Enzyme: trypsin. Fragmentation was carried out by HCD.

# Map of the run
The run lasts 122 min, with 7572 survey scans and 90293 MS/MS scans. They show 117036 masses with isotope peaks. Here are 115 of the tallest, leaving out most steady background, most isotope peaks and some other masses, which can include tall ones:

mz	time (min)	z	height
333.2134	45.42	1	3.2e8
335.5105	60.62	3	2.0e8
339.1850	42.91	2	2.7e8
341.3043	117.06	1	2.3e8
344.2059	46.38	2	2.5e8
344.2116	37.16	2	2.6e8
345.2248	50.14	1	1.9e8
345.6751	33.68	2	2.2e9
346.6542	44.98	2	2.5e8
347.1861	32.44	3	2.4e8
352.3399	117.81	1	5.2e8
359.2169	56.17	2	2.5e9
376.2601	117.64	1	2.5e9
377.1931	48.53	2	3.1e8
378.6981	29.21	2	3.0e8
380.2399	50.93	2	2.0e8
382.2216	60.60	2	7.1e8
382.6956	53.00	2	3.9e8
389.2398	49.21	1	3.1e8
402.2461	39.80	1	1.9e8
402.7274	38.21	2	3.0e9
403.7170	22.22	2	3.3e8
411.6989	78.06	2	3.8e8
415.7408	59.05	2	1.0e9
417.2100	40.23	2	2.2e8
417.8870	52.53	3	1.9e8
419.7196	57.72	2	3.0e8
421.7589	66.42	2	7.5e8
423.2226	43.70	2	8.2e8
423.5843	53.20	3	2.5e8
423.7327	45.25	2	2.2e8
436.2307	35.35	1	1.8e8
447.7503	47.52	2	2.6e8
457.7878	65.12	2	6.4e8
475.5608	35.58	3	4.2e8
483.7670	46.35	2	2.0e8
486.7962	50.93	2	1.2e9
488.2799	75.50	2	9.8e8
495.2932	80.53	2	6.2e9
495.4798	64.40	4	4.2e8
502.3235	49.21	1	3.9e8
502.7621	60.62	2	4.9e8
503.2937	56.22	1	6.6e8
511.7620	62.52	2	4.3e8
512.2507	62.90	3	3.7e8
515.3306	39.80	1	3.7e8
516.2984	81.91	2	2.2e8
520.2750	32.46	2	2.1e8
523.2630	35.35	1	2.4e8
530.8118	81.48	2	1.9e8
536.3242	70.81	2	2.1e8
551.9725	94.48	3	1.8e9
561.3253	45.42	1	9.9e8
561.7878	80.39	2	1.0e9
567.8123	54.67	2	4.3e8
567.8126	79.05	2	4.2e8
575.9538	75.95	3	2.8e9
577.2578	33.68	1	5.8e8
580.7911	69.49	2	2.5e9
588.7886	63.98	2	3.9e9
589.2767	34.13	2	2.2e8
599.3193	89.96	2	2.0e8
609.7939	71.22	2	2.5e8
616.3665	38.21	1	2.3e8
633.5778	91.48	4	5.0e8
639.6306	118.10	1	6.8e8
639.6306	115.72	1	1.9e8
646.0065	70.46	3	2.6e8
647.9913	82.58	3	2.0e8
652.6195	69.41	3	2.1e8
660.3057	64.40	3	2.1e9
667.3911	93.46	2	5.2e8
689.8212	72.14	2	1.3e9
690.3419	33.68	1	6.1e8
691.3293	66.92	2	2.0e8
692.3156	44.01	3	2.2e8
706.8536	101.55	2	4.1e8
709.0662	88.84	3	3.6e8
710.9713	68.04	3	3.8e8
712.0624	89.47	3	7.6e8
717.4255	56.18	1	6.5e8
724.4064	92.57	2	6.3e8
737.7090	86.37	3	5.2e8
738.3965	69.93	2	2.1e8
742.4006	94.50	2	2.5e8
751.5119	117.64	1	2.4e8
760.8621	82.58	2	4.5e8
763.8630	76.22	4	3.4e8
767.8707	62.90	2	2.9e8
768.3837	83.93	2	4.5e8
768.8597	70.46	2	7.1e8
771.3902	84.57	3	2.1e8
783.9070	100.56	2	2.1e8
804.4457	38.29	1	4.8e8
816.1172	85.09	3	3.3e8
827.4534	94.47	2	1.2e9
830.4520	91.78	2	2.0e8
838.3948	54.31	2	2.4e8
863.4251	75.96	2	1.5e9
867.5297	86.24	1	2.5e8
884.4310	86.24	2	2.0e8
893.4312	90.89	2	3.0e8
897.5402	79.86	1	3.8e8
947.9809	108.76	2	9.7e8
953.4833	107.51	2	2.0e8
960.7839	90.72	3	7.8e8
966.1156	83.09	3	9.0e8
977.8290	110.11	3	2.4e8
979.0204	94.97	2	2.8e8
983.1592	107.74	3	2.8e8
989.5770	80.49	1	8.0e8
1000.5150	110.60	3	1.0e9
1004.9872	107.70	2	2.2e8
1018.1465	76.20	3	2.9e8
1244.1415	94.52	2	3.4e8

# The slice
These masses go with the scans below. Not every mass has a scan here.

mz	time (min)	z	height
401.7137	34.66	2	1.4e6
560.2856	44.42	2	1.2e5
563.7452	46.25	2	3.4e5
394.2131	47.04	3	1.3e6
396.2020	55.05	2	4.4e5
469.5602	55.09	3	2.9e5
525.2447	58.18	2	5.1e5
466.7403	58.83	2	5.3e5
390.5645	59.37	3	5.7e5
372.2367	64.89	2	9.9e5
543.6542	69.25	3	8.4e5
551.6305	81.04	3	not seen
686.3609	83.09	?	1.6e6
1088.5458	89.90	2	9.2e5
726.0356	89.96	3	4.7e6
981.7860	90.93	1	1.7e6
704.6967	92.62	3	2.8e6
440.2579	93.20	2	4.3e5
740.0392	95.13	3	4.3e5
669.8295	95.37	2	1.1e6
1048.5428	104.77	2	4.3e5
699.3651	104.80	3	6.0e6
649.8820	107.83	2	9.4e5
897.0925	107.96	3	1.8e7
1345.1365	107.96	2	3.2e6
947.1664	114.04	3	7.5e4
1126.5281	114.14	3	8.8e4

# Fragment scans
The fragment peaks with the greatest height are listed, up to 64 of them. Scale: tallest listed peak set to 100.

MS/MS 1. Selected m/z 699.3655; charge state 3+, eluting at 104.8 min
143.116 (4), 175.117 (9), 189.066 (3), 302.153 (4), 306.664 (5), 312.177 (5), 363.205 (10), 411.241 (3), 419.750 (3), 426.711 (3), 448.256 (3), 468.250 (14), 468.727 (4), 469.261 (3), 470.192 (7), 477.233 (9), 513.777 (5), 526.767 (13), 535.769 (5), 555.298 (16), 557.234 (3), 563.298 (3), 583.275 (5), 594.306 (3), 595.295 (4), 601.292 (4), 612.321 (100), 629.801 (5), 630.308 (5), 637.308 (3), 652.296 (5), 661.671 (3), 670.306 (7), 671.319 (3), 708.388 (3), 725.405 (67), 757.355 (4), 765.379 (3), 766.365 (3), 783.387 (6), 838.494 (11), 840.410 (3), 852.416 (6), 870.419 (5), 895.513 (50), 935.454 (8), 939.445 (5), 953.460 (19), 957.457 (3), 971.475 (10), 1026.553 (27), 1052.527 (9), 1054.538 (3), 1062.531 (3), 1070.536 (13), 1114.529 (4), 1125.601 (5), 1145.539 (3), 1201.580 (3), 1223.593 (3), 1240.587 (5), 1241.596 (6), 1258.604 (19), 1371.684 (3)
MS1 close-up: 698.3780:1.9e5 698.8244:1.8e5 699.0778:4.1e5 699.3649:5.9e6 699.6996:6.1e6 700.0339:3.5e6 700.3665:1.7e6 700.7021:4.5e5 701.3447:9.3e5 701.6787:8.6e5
Peak labels: 175.117 is y(1); 302.153 is int. MGI; 306.664 is y(6)^2+; 312.177 is y(2); 363.205 is y(7)^2+; 411.241 is y(3); 419.750 is y(8)^2+; 448.256 is y(9)^2+; 513.777 is y(10)^2+; 555.298 is y(5); 583.275 is b(5); 594.306 is y(6)-H2O; 595.295 is y(6)-NH3; 612.321 is y(6); 652.296 is b(6)-H2O; 661.671 is y(19)^3+; 670.306 is b(6); 708.388 is y(7)-NH3; 725.405 is y(7); 765.379 is b(7)-H2O; 766.365 is b(7)-NH3; 783.387 is b(7); 838.494 is y(8); 852.416 is b(8)-H2O; 870.419 is b(8); 895.513 is y(9); 953.460 is b(9)-H2O; 971.475 is b(9); 1026.553 is y(10); 1052.527 is b(10)-H2O; 1070.536 is b(10); 1125.601 is y(11); 1201.580 is b(11); 1240.587 is b(12)-H2O; 1241.596 is b(12)-NH3; 1258.604 is b(12); 1371.684 is b(13)
Best candidate: LPENESLSTVMGILGSGVHR - fairly confident, 85%; alternatively PLENESLSTVMGILGSGVHR - doubtful, 10%

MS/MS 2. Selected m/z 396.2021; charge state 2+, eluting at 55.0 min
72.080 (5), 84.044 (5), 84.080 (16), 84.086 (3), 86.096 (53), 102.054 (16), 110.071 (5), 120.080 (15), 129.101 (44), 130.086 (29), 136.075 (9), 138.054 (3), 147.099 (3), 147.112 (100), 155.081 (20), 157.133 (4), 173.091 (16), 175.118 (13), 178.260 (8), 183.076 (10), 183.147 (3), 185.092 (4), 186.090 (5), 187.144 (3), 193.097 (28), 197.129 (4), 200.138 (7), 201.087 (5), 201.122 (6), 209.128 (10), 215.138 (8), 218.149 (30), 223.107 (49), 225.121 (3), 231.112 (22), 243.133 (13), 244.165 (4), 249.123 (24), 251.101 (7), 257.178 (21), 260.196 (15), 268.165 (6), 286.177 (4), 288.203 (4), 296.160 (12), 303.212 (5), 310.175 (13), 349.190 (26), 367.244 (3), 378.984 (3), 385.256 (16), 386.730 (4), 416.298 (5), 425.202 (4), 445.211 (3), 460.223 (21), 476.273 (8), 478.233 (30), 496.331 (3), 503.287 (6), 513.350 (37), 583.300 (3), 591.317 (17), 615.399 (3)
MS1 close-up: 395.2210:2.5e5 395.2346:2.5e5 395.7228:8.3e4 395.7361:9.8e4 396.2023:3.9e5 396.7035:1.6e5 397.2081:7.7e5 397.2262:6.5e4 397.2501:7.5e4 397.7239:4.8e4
Peak labels: 84.044 is immonium E-H2O; 84.080 is immonium K-NH3; 86.096 is immonium L/I; 102.054 is a(1); 129.101 is y(1)-H2O; 130.086 is y(1)-NH3; 147.112 is y(1); 173.091 is a(2); 183.076 is b(2)-H2O; 200.138 is y(2)-H2O; 201.087 is b(2); 201.122 is y(2)-NH3; 215.138 is int. LE-CO; 218.149 is y(2); 225.121 is int. LE-H2O; 243.133 is int. LE; 286.177 is a(3); 296.160 is y(5)^2+; 349.190 is y(3); 425.202 is b(4)-H2O; 445.211 is int. ALEM; 460.223 is y(4)-H2O; 478.233 is y(4); 591.317 is y(5)
Best candidate: EALEMAK - fairly confident, 95%

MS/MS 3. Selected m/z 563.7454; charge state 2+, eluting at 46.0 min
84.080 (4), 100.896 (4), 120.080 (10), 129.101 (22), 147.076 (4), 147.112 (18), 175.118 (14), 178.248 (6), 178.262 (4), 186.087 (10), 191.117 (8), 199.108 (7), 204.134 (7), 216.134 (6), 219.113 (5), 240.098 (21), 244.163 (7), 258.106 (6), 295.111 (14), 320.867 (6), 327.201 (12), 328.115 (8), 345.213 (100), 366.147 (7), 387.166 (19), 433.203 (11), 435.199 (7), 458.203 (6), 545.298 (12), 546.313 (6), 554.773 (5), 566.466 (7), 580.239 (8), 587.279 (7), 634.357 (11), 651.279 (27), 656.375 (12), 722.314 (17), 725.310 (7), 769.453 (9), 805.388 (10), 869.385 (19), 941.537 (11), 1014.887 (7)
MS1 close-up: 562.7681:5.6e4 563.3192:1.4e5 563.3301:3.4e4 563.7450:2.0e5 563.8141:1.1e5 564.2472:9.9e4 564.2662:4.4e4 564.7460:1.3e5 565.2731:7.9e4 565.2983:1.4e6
Peak labels: 84.080 is immonium K-NH3; 120.080 is immonium F; 129.101 is y(1)-H2O; 147.112 is y(1); 204.134 is y(2); 240.098 is b(2)-H2O; 258.106 is b(2); 387.166 is b(3)-H2O; 433.203 is y(4); 435.199 is y(8)^2+; 458.203 is b(4)-H2O; 580.239 is y(5); 587.279 is y(6)-CH4SO; 651.279 is y(6); 722.314 is y(7); 805.388 is y(8)-CH4SO; 869.385 is y(8)
Best candidate: EQFAAM(ox)NN(deam)GK - fairly confident, 85%; alternatively EQFAAM(ox)N(deam)NGK - doubtful, 10%

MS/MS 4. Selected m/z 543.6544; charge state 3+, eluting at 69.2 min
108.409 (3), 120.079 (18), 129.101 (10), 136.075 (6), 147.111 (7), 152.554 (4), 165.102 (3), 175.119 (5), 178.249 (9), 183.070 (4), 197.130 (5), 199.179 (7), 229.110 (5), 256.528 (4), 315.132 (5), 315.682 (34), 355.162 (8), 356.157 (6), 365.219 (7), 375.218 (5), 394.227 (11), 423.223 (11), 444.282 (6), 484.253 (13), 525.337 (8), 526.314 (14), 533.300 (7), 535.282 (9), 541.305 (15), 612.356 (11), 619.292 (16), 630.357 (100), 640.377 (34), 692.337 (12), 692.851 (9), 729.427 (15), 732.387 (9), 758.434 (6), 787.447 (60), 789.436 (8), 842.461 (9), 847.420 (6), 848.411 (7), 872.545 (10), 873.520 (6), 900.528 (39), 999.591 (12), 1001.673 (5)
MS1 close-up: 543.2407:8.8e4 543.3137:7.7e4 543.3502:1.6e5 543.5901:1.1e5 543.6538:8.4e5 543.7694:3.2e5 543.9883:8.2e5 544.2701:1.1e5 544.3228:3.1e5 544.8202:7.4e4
Peak labels: 120.079 is immonium F; 129.101 is y(1)-H2O; 147.111 is y(1); 197.130 is int. VP; 315.682 is y(6)^2+; 356.157 is int. PGSN; 365.219 is y(7)^2+; 394.227 is b(7)^2+; 484.253 is int. PGSNK; 533.300 is y(5); 541.305 is b(5); 612.356 is y(6)-H2O; 630.357 is y(6); 640.377 is b(6); 729.427 is y(7); 787.447 is b(7); 900.528 is b(8); 999.591 is b(9)
Best candidate: RPTSVVFIVPGSNKK - confident, 99%

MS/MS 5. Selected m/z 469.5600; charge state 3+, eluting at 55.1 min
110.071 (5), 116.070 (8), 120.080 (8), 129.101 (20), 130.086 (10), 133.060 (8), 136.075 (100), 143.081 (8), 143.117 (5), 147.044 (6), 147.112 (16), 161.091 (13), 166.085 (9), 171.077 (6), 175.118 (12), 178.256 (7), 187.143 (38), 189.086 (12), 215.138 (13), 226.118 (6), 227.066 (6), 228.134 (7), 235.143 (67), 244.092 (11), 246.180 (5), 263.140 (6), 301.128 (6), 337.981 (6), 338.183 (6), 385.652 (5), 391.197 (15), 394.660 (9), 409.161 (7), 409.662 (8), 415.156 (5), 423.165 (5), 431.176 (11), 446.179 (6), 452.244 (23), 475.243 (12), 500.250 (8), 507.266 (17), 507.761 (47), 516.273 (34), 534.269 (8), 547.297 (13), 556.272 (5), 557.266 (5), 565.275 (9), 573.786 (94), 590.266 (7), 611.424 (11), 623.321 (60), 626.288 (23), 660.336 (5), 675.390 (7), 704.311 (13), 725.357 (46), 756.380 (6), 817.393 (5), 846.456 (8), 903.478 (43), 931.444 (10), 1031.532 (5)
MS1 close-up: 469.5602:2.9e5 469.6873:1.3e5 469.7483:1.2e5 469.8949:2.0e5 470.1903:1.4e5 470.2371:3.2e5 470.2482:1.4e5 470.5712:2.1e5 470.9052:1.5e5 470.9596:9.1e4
Peak labels: 110.071 is immonium H; 136.075 is immonium Y; 161.091 is a(2); 171.077 is b(2)-H2O; 175.118 is y(1); 189.086 is b(2); 338.183 is y(2); 475.243 is y(3); 557.266 is y(9)-H2O^2+; 590.266 is y(4); 704.311 is y(5); 817.393 is b(8); 931.444 is y(7)
Best candidate: STSTVNLNN(deam)HYR - fairly confident, 90%

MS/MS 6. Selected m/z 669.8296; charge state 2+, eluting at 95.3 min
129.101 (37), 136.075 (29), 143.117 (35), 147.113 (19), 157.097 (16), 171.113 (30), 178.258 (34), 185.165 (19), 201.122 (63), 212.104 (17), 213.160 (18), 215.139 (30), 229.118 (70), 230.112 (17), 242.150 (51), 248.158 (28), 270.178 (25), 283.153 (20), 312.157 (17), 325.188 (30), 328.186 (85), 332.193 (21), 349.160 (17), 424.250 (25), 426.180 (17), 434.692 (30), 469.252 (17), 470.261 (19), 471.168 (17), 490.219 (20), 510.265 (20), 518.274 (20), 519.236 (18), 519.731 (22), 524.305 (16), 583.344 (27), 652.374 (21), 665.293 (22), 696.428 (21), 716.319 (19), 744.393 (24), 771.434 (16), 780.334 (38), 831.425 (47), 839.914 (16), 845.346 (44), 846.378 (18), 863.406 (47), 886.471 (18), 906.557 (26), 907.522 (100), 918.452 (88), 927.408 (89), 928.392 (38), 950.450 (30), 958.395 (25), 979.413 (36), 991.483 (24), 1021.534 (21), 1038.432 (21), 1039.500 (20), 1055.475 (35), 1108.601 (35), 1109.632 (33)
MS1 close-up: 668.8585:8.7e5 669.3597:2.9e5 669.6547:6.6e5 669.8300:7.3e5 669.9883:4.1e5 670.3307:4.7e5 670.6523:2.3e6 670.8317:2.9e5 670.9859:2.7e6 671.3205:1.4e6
Peak labels: 129.101 is y(1)-H2O; 143.117 is a(2); 147.113 is y(1); 171.113 is b(2); 201.122 is y(2)-NH3; 332.193 is y(3); 518.274 is y(4); 780.334 is y(6); 863.406 is y(7)-CH4SO; 927.408 is y(7); 1038.432 is y(8)-NH3
Best candidate: GILQFDM(ox)WNAK - confident, 99%

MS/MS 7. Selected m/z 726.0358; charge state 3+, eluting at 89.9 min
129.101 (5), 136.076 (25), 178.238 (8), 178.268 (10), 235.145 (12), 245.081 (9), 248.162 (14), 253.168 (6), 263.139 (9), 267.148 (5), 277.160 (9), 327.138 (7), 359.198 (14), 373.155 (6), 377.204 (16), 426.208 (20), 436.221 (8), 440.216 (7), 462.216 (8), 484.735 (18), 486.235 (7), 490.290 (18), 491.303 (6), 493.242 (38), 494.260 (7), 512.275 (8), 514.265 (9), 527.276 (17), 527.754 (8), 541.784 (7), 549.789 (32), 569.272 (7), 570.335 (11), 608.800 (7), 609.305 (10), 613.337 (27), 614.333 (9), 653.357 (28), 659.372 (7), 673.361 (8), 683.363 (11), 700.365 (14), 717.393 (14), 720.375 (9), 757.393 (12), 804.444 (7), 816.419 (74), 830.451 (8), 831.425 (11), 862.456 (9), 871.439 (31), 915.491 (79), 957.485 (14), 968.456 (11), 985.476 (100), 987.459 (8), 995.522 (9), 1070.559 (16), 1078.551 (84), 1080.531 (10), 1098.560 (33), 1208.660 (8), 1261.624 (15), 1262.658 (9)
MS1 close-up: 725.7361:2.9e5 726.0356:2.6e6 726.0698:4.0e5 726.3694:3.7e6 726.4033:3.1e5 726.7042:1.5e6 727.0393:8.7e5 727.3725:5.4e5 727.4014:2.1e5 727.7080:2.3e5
Peak labels: 136.076 is immonium Y; 235.145 is int. YV-CO; 245.081 is int. DE; 248.162 is y(2); 253.168 is b(2)-NH3; 263.139 is int. YV; 327.138 is int. YY; 359.198 is y(3)-H2O; 377.204 is y(3); 426.208 is int. YVY; 436.221 is b(8)^2+; 484.735 is b(9)-NH3^2+; 490.290 is y(4); 493.242 is b(9)^2+; 514.265 is b(4); 549.789 is b(10)^2+; 613.337 is b(5); 653.357 is y(5); 700.365 is b(6); 757.393 is b(7); 816.419 is y(6); 871.439 is b(8); 915.491 is y(7); 957.485 is a(9); 968.456 is b(9)-NH3; 985.476 is b(9); 1070.559 is a(10); 1078.551 is y(8); 1098.560 is b(10); 1261.624 is b(11)
Best candidate: LRDEVSGNNLYVYYIETK - confident, 99%

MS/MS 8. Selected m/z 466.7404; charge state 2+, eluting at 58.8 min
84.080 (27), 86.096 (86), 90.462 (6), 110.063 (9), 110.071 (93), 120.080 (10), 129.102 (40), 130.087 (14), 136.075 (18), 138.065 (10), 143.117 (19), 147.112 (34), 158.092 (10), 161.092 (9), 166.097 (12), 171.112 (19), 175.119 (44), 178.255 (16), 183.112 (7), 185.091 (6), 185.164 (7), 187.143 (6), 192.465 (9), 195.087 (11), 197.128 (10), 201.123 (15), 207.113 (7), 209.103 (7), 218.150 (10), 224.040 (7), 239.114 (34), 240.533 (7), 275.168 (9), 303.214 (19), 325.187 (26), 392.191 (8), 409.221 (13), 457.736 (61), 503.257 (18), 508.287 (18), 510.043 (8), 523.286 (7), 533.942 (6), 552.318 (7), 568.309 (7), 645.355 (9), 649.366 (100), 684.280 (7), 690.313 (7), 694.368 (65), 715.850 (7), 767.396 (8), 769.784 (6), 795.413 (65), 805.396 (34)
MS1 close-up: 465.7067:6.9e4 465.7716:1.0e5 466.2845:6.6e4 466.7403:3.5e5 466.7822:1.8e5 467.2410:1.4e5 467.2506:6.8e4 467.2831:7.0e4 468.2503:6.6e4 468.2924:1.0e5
Peak labels: 110.071 is immonium H; 136.075 is immonium Y; 158.092 is y(1)-NH3; 175.119 is y(1); 239.114 is b(2); 392.191 is y(3)-NH3; 409.221 is y(3); 457.736 is precursor-H2O^2+; 508.287 is y(4); 694.368 is y(5); 795.413 is y(6)
Best candidate: HTWVYAR - confident, 99%

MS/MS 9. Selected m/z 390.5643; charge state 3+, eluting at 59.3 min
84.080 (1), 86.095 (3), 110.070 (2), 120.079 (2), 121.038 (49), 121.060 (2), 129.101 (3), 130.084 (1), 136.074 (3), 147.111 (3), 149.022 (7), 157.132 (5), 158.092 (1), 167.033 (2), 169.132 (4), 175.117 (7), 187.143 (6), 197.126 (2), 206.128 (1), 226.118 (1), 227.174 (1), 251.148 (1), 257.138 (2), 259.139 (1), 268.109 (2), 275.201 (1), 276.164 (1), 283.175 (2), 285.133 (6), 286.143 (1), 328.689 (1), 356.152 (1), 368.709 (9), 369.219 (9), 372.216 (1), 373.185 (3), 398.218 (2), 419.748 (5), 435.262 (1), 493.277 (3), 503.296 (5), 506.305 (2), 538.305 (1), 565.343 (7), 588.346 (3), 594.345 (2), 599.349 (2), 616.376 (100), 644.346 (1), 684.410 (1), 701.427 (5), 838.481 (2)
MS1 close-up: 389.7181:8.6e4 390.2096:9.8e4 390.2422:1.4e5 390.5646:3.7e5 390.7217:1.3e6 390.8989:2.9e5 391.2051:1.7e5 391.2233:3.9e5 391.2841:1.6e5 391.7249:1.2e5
Peak labels: 84.080 is immonium K-NH3; 86.095 is immonium L/I; 110.070 is immonium H; 120.079 is immonium F; 129.101 is y(1)-H2O; 130.084 is y(1)-NH3; 147.111 is y(1); 157.132 is a(2); 275.201 is y(2); 372.216 is y(3)-NH3; 419.748 is y(7)^2+; 493.277 is y(8)^2+; 588.346 is y(5); 684.410 is y(6)-NH3; 701.427 is y(6); 838.481 is y(7)
Best candidate: ALFHLAQNKK - fairly confident, 90%

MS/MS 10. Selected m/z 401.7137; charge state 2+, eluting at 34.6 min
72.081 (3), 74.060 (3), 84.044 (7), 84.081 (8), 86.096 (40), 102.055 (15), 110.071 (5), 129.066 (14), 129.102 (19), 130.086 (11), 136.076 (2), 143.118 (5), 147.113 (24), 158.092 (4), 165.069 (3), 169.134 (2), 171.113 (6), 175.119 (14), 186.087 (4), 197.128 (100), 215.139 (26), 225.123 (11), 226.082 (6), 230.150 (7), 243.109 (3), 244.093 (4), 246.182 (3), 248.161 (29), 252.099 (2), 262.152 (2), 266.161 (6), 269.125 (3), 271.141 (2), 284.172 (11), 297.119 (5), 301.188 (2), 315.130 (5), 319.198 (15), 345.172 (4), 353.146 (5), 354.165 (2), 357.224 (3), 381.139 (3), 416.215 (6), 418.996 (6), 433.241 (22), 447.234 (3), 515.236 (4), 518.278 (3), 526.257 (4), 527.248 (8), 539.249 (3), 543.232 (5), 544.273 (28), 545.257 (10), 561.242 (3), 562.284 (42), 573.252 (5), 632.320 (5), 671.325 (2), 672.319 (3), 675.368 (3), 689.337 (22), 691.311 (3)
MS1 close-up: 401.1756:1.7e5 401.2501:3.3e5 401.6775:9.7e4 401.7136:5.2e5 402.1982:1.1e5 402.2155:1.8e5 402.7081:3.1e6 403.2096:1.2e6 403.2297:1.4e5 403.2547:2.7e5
Peak labels: 84.081 is immonium K-NH3; 86.096 is immonium L/I; 110.071 is immonium H; 129.102 is y(1)-H2O; 130.086 is y(1)-NH3; 136.076 is immonium Y; 143.118 is a(2); 147.113 is y(1); 171.113 is b(2); 243.109 is int. GNA; 266.161 is y(2)-H2O; 284.172 is y(2); 345.172 is y(6)^2+; 447.234 is y(3); 518.278 is y(4); 632.320 is y(5); 689.337 is y(6)
Best candidate: IGNAYHK - confident, 99%

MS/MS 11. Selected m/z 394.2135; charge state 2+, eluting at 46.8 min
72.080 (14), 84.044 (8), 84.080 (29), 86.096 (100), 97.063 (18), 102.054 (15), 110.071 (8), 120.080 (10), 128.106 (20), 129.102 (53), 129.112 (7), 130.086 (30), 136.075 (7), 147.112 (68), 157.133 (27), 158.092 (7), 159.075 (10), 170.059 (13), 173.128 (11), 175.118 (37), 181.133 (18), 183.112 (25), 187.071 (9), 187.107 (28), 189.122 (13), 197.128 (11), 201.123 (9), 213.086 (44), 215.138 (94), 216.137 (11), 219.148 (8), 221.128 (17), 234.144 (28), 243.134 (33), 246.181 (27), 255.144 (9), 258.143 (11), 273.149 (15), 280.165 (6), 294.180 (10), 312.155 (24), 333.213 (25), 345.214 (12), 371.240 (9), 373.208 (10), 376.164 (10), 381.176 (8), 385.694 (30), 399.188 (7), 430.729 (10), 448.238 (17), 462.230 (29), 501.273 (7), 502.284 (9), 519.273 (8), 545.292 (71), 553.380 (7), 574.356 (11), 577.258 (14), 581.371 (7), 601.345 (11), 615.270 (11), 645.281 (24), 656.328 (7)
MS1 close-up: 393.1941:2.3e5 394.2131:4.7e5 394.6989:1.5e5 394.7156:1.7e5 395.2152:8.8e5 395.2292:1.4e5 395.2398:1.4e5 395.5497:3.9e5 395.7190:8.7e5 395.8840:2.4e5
Peak labels: 72.080 is immonium V; 84.044 is immonium E-H2O; 84.080 is immonium K-NH3; 86.096 is immonium L/I; 102.054 is immonium E; 129.102 is y(1)-H2O; 130.086 is y(1)-NH3; 147.112 is y(1); 187.107 is int. VS; 213.086 is int. PD; 215.138 is a(2); 216.137 is y(2)-H2O; 234.144 is y(2); 243.134 is b(2); 273.149 is y(5)^2+; 312.155 is int. PDV; 333.213 is y(3); 399.188 is int. PDVS; 448.238 is y(4); 545.292 is y(5); 656.328 is y(6)-H2O
Best candidate: LEPDVSK - leaning, 80%; alternatively none of these - doubtful, 20%

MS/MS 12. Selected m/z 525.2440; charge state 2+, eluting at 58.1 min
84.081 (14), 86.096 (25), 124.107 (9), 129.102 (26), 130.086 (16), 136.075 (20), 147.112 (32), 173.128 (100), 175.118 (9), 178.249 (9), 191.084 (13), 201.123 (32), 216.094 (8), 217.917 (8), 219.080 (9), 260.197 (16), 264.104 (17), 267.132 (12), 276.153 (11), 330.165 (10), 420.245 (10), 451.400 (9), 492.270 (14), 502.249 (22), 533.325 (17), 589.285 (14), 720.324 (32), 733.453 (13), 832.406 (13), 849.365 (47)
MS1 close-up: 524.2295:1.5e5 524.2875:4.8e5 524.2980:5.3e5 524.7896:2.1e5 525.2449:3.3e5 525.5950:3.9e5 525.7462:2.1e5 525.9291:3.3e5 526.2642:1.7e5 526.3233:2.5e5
Peak labels: 84.081 is immonium K-NH3; 86.096 is immonium L/I; 129.102 is y(1)-H2O; 130.086 is y(1)-NH3; 147.112 is y(1); 173.128 is a(2); 191.084 is int. MS-CO; 201.123 is b(2); 219.080 is int. MS; 276.153 is y(2); 330.165 is b(3); 502.249 is y(4); 589.285 is y(5); 720.324 is y(6); 849.365 is y(7)
Best candidate: SLEMSPEEK - confident, 99%

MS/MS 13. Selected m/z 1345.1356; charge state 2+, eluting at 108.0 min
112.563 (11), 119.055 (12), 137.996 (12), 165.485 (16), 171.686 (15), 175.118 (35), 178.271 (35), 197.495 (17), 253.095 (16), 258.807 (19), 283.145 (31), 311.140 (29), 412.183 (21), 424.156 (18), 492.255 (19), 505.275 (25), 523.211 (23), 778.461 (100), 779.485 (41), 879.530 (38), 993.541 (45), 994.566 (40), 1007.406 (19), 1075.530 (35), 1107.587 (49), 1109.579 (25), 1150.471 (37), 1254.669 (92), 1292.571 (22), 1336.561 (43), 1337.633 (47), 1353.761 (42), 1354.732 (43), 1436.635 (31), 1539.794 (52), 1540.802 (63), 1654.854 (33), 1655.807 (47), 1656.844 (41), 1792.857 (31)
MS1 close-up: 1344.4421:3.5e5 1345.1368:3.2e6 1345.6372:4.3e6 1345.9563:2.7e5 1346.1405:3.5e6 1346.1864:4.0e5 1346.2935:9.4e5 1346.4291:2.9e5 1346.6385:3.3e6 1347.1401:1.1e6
Peak labels: 175.118 is y(1); 253.095 is int. HD; 283.145 is a(2); 311.140 is b(2); 412.183 is b(3); 424.156 is int. GNHD; 523.211 is b(4)-H2O; 778.461 is y(6); 993.541 is y(8); 1107.587 is y(9); 1150.471 is b(9); 1254.669 is y(10); 1336.561 is b(10); 1539.794 is y(12); 1540.802 is y(12) M+1; 1654.854 is y(13)
Best candidate: FYTEWGNHDWVFNNTPVFFLR - confident, 99%

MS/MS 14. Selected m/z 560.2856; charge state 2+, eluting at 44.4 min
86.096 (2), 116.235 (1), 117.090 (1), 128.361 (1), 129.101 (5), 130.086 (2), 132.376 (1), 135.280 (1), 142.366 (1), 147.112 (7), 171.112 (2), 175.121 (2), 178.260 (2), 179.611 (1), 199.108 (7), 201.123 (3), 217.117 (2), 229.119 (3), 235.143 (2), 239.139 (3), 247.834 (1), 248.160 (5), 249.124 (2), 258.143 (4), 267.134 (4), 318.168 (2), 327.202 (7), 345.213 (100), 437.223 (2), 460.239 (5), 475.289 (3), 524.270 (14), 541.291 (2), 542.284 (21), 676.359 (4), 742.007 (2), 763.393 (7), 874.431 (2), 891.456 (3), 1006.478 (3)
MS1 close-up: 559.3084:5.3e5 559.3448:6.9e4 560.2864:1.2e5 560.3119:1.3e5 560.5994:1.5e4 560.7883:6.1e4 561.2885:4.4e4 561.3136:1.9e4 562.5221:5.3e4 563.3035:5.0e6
Peak labels: 86.096 is immonium L/I; 129.101 is y(1)-H2O; 130.086 is y(1)-NH3; 147.112 is y(1); 201.123 is a(2); 229.119 is b(2); 258.143 is y(2)-NH3; 437.223 is y(8)-H2O^2+; 475.289 is y(4); 676.359 is y(6); 763.393 is y(7); 874.431 is y(8)-NH3; 891.456 is y(8); 1006.478 is y(9)
Best candidate: LDQSSNSLQK - confident, 99%

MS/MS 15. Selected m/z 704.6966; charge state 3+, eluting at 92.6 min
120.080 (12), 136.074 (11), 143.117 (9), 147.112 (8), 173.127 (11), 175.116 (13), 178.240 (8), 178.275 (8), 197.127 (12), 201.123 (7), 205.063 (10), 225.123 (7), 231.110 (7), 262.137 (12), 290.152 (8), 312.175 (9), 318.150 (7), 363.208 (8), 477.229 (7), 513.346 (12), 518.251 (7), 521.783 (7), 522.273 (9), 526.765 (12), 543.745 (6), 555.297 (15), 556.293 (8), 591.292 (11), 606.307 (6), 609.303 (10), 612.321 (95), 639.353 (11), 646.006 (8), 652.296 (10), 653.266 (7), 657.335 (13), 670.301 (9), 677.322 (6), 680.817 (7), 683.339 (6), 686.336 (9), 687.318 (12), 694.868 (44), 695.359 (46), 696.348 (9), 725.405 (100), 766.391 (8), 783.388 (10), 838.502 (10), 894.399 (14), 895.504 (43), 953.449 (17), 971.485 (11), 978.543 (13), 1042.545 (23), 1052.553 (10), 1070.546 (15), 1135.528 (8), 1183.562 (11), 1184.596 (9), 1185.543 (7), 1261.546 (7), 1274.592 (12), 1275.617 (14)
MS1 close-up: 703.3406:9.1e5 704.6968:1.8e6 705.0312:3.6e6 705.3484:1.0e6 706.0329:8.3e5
Compared with scan 1, the neutral mass is about 15.99 Da heavier. Recurring here: that scan's y(1), y(2), y(5), y(6), y(7), y(7)^2+, y(8) and y(9). Moved by the same mass, divided by the ion's charge: that scan's b(12) to 1274.592, y(10) to 1042.545, y(10)^2+ to 521.783.
Peak labels: 173.127 is int. SL-CO; 175.116 is y(1); 201.123 is int. SL; 205.063 is int. M(ox)G; 312.175 is y(2); 318.150 is int. M(ox)GI; 363.208 is y(7)^2+; 521.783 is y(10)^2+; 555.297 is y(5); 612.321 is y(6); 652.296 is b(6)-H2O; 653.266 is b(6)-NH3; 670.301 is b(6); 725.405 is y(7); 783.388 is b(7); 838.502 is y(8); 895.504 is y(9); 953.449 is b(9)-H2O; 971.485 is b(9); 978.543 is y(10)-CH4SO; 1042.545 is y(10); 1070.546 is b(10); 1274.592 is b(12)
Best candidate: LPENESLSTVM(ox)GILGSGVHR - confident, 99%

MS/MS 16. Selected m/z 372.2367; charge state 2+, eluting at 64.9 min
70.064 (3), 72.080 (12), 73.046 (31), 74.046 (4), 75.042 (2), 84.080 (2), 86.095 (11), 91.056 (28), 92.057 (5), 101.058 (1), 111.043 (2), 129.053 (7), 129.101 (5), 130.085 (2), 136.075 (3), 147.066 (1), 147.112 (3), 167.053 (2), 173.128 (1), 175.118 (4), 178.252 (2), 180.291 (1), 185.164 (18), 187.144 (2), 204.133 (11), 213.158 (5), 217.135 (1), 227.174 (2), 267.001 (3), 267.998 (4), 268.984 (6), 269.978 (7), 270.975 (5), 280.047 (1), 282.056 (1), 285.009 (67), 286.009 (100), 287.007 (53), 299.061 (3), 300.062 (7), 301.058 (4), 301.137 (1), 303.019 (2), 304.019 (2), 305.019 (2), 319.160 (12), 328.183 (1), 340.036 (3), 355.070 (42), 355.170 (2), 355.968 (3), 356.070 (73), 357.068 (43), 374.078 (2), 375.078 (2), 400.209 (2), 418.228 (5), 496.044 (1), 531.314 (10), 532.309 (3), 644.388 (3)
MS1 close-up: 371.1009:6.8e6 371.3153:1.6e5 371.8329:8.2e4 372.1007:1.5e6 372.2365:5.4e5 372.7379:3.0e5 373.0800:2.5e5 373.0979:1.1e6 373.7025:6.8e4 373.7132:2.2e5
Peak labels: 72.080 is immonium V; 84.080 is immonium K-NH3; 86.095 is immonium L/I; 129.101 is y(1)-H2O; 130.085 is y(1)-NH3; 147.112 is y(1); 185.164 is a(2); 204.133 is y(2); 213.158 is b(2); 319.160 is y(3); 418.228 is y(4); 531.314 is y(5); 644.388 is y(6)
Best candidate: VLLVDGK - fairly confident, 90%

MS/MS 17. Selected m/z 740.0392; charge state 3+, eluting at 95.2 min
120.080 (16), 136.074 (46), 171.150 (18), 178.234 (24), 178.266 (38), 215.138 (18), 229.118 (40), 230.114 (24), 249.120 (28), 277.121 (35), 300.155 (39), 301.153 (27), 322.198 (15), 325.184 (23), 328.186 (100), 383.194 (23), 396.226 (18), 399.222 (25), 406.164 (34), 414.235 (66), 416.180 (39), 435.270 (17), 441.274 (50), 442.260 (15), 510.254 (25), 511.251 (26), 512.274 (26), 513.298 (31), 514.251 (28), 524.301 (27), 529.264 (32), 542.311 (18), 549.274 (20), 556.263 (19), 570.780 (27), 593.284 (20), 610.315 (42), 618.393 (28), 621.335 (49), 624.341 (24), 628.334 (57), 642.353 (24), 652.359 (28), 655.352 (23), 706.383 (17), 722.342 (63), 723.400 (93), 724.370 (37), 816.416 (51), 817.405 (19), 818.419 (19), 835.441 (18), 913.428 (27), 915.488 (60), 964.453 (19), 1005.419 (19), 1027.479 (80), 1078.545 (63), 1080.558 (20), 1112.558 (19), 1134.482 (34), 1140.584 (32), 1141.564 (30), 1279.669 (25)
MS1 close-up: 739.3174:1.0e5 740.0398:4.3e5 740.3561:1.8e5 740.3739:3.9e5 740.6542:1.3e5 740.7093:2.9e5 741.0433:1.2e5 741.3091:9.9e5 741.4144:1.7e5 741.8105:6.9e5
Peak labels: none
Best candidate: unknown

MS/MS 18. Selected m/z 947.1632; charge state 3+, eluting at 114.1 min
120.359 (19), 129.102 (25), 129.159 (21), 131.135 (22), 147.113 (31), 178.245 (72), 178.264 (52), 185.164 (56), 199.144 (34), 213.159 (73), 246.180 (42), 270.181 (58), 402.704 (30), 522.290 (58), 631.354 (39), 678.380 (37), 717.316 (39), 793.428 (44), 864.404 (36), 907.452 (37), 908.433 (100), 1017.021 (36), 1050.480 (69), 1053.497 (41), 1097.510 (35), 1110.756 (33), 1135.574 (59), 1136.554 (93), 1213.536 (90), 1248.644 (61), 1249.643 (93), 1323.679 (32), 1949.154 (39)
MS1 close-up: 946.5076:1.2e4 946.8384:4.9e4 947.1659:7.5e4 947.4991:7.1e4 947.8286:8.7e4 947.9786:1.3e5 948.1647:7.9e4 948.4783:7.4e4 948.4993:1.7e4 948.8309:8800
Peak labels: 129.102 is y(1)-H2O; 147.113 is y(1); 199.144 is b(2); 246.180 is y(2); 270.181 is b(3); 522.290 is y(4); 631.354 is b(6); 678.380 is y(6); 907.452 is y(8); 1135.574 is y(10); 1248.644 is y(11); 1249.643 is y(11) M+1
Best candidate: VVAVFDLGGGTFDISILDIDNGVFEVK - fairly confident, 90%

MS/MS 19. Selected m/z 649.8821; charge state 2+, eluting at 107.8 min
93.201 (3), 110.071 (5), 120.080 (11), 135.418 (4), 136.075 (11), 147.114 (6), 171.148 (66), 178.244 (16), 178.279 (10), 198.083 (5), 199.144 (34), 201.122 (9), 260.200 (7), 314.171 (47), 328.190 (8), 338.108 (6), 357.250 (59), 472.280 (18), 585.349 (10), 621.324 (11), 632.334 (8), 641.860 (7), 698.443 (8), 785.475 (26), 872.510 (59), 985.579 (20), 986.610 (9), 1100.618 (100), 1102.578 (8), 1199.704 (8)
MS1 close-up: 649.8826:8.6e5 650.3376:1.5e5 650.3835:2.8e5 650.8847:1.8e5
Peak labels: 147.114 is y(1); 171.148 is a(2); 199.144 is b(2); 201.122 is int. LS; 260.200 is y(2); 314.171 is b(3); 357.250 is y(3); 472.280 is y(4); 698.443 is y(6); 785.475 is y(7); 872.510 is y(8); 985.579 is y(9); 1100.618 is y(10)
Best candidate: VVDLSSLLDPLK - confident, 99%

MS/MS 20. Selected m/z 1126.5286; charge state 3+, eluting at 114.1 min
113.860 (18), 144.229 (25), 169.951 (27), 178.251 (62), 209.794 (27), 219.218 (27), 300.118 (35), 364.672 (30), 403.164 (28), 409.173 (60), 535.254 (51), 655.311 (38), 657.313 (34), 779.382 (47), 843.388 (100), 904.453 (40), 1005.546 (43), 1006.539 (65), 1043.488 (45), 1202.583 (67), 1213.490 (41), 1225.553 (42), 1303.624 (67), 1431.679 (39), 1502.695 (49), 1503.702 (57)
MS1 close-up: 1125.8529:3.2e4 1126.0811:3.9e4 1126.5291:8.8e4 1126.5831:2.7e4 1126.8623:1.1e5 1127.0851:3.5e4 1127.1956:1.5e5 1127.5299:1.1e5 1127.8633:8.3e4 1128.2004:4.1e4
Peak labels: 409.173 is y(3); 535.254 is b(6); 655.311 is y(5); 843.388 is y(7); 1043.488 is y(9); 1225.553 is b(12); 1431.679 is y(13); 1502.695 is y(14); 1503.702 is y(14) M+1
Best candidate: ASAFSALTTM(ox)VEYATDTVAETSASISTFVM(ox)DK - fairly confident, 90%

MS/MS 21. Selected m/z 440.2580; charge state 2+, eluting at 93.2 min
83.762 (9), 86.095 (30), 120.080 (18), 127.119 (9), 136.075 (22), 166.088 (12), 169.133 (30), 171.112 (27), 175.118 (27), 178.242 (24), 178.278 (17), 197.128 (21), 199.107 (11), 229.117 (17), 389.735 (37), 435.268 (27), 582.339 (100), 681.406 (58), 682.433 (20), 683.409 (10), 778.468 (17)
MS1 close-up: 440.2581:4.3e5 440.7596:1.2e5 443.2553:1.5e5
Peak labels: 86.095 is immonium L/I; 120.080 is immonium F; 169.133 is int. PV-CO; 171.112 is a(2); 175.118 is y(1); 197.128 is int. PV; 199.107 is b(2); 389.735 is y(6)^2+; 435.268 is y(3); 582.339 is y(4); 681.406 is y(5); 778.468 is y(6)
Best candidate: TPVFFLR - fairly confident, 90%; alternatively TPVFFIR - doubtful, 5%

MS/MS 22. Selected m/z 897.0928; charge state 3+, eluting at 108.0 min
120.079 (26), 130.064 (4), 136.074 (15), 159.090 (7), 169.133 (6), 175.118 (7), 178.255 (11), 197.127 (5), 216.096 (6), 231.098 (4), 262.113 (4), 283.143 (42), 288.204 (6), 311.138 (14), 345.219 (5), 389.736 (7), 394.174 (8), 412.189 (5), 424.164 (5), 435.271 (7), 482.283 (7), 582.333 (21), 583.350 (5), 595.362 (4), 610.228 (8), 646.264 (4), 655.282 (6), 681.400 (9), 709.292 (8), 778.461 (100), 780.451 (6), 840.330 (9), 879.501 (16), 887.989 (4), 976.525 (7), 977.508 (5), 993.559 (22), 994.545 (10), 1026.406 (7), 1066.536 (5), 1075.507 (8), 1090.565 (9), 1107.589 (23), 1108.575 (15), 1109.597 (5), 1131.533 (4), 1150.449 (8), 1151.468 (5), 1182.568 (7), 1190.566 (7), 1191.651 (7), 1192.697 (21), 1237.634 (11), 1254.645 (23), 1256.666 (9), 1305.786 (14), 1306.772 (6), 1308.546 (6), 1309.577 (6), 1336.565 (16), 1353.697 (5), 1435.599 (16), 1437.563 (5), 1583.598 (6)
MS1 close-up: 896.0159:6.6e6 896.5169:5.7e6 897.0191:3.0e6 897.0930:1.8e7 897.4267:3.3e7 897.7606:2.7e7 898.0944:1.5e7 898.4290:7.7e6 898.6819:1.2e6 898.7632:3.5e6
The same neutral mass as scan 13, in a different charge state and at about the same time. The peaks in common include that scan's b(2), b(3), b(9), y(1), y(6), y(8), y(9) and y(10).
Peak labels: 120.079 is immonium F; 136.074 is immonium Y; 159.090 is immonium W; 169.133 is int. PV-CO; 175.118 is y(1); 197.127 is int. PV; 216.096 is int. NT; 231.098 is int. TE; 283.143 is a(2); 288.204 is y(2); 311.138 is b(2); 389.736 is y(6)^2+; 394.174 is b(3)-H2O; 412.189 is b(3); 435.271 is y(3); 582.333 is y(4); 681.400 is y(5); 709.292 is b(5)-H2O; 778.461 is y(6); 840.330 is b(13)-NH3^2+; 879.501 is y(7); 976.525 is y(8)-NH3; 993.559 is y(8); 1090.565 is y(9)-NH3; 1107.589 is y(9); 1150.449 is b(9); 1237.634 is y(10)-NH3; 1254.645 is y(10); 1435.599 is b(11)
Best candidate: FYTEWGNHDWVFNNTPVFFLR - confident, 99%

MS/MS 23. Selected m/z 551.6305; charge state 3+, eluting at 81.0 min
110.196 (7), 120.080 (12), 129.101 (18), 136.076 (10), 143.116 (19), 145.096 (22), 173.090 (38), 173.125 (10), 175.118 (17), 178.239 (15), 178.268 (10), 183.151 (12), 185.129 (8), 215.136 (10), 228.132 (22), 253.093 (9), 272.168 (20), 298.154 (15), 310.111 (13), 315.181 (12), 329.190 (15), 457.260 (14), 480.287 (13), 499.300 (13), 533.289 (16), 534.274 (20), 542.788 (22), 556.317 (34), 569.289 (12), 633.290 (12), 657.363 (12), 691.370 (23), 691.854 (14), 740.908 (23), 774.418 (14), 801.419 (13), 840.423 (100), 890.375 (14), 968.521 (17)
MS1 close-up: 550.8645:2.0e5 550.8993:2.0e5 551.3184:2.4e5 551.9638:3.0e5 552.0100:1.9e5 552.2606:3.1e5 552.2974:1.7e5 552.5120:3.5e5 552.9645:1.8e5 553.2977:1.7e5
Peak labels: 145.096 is a(2); 173.090 is b(2); 175.118 is y(1); 272.168 is y(2); 315.181 is int. WK; 499.300 is y(4); 569.289 is b(10)-NH3^2+; 691.370 is b(12)^2+; 740.908 is y(12)^2+; 840.423 is y(7); 968.521 is y(8)
Best candidate: TAVNIWKPEDNIPR - fairly confident, 90%

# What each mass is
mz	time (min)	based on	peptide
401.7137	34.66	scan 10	IGNAYHK
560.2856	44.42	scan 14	LDQSSNSLQK
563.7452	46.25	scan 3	EQFAAM(ox)NN(deam)GK (site uncertain)
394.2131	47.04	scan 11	LEPDVSK (uncertain)
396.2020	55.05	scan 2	EALEMAK
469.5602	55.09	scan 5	STSTVNLNN(deam)HYR
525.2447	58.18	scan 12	SLEMSPEEK
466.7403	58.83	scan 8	HTWVYAR
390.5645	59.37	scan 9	ALFHLAQNKK
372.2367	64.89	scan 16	VLLVDGK
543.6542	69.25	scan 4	RPTSVVFIVPGSNKK
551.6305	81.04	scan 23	TAVNIWKPEDNIPR
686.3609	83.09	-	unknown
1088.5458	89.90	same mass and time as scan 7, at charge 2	LRDEVSGNNLYVYYIETK
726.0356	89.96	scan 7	LRDEVSGNNLYVYYIETK
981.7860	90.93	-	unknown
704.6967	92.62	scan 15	LPENESLSTVM(ox)GILGSGVHR
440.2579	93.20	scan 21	TPVFFLR
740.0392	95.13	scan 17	unknown
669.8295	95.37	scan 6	GILQFDM(ox)WNAK
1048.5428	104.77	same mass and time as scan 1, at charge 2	LPENESLSTVMGILGSGVHR
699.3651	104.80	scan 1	LPENESLSTVMGILGSGVHR
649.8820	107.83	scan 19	VVDLSSLLDPLK
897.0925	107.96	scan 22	FYTEWGNHDWVFNNTPVFFLR
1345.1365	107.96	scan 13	FYTEWGNHDWVFNNTPVFFLR
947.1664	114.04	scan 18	VVAVFDLGGGTFDISILDIDNGVFEVK
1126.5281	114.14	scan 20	ASAFSALTTM(ox)VEYATDTVAETSASISTFVM(ox)DK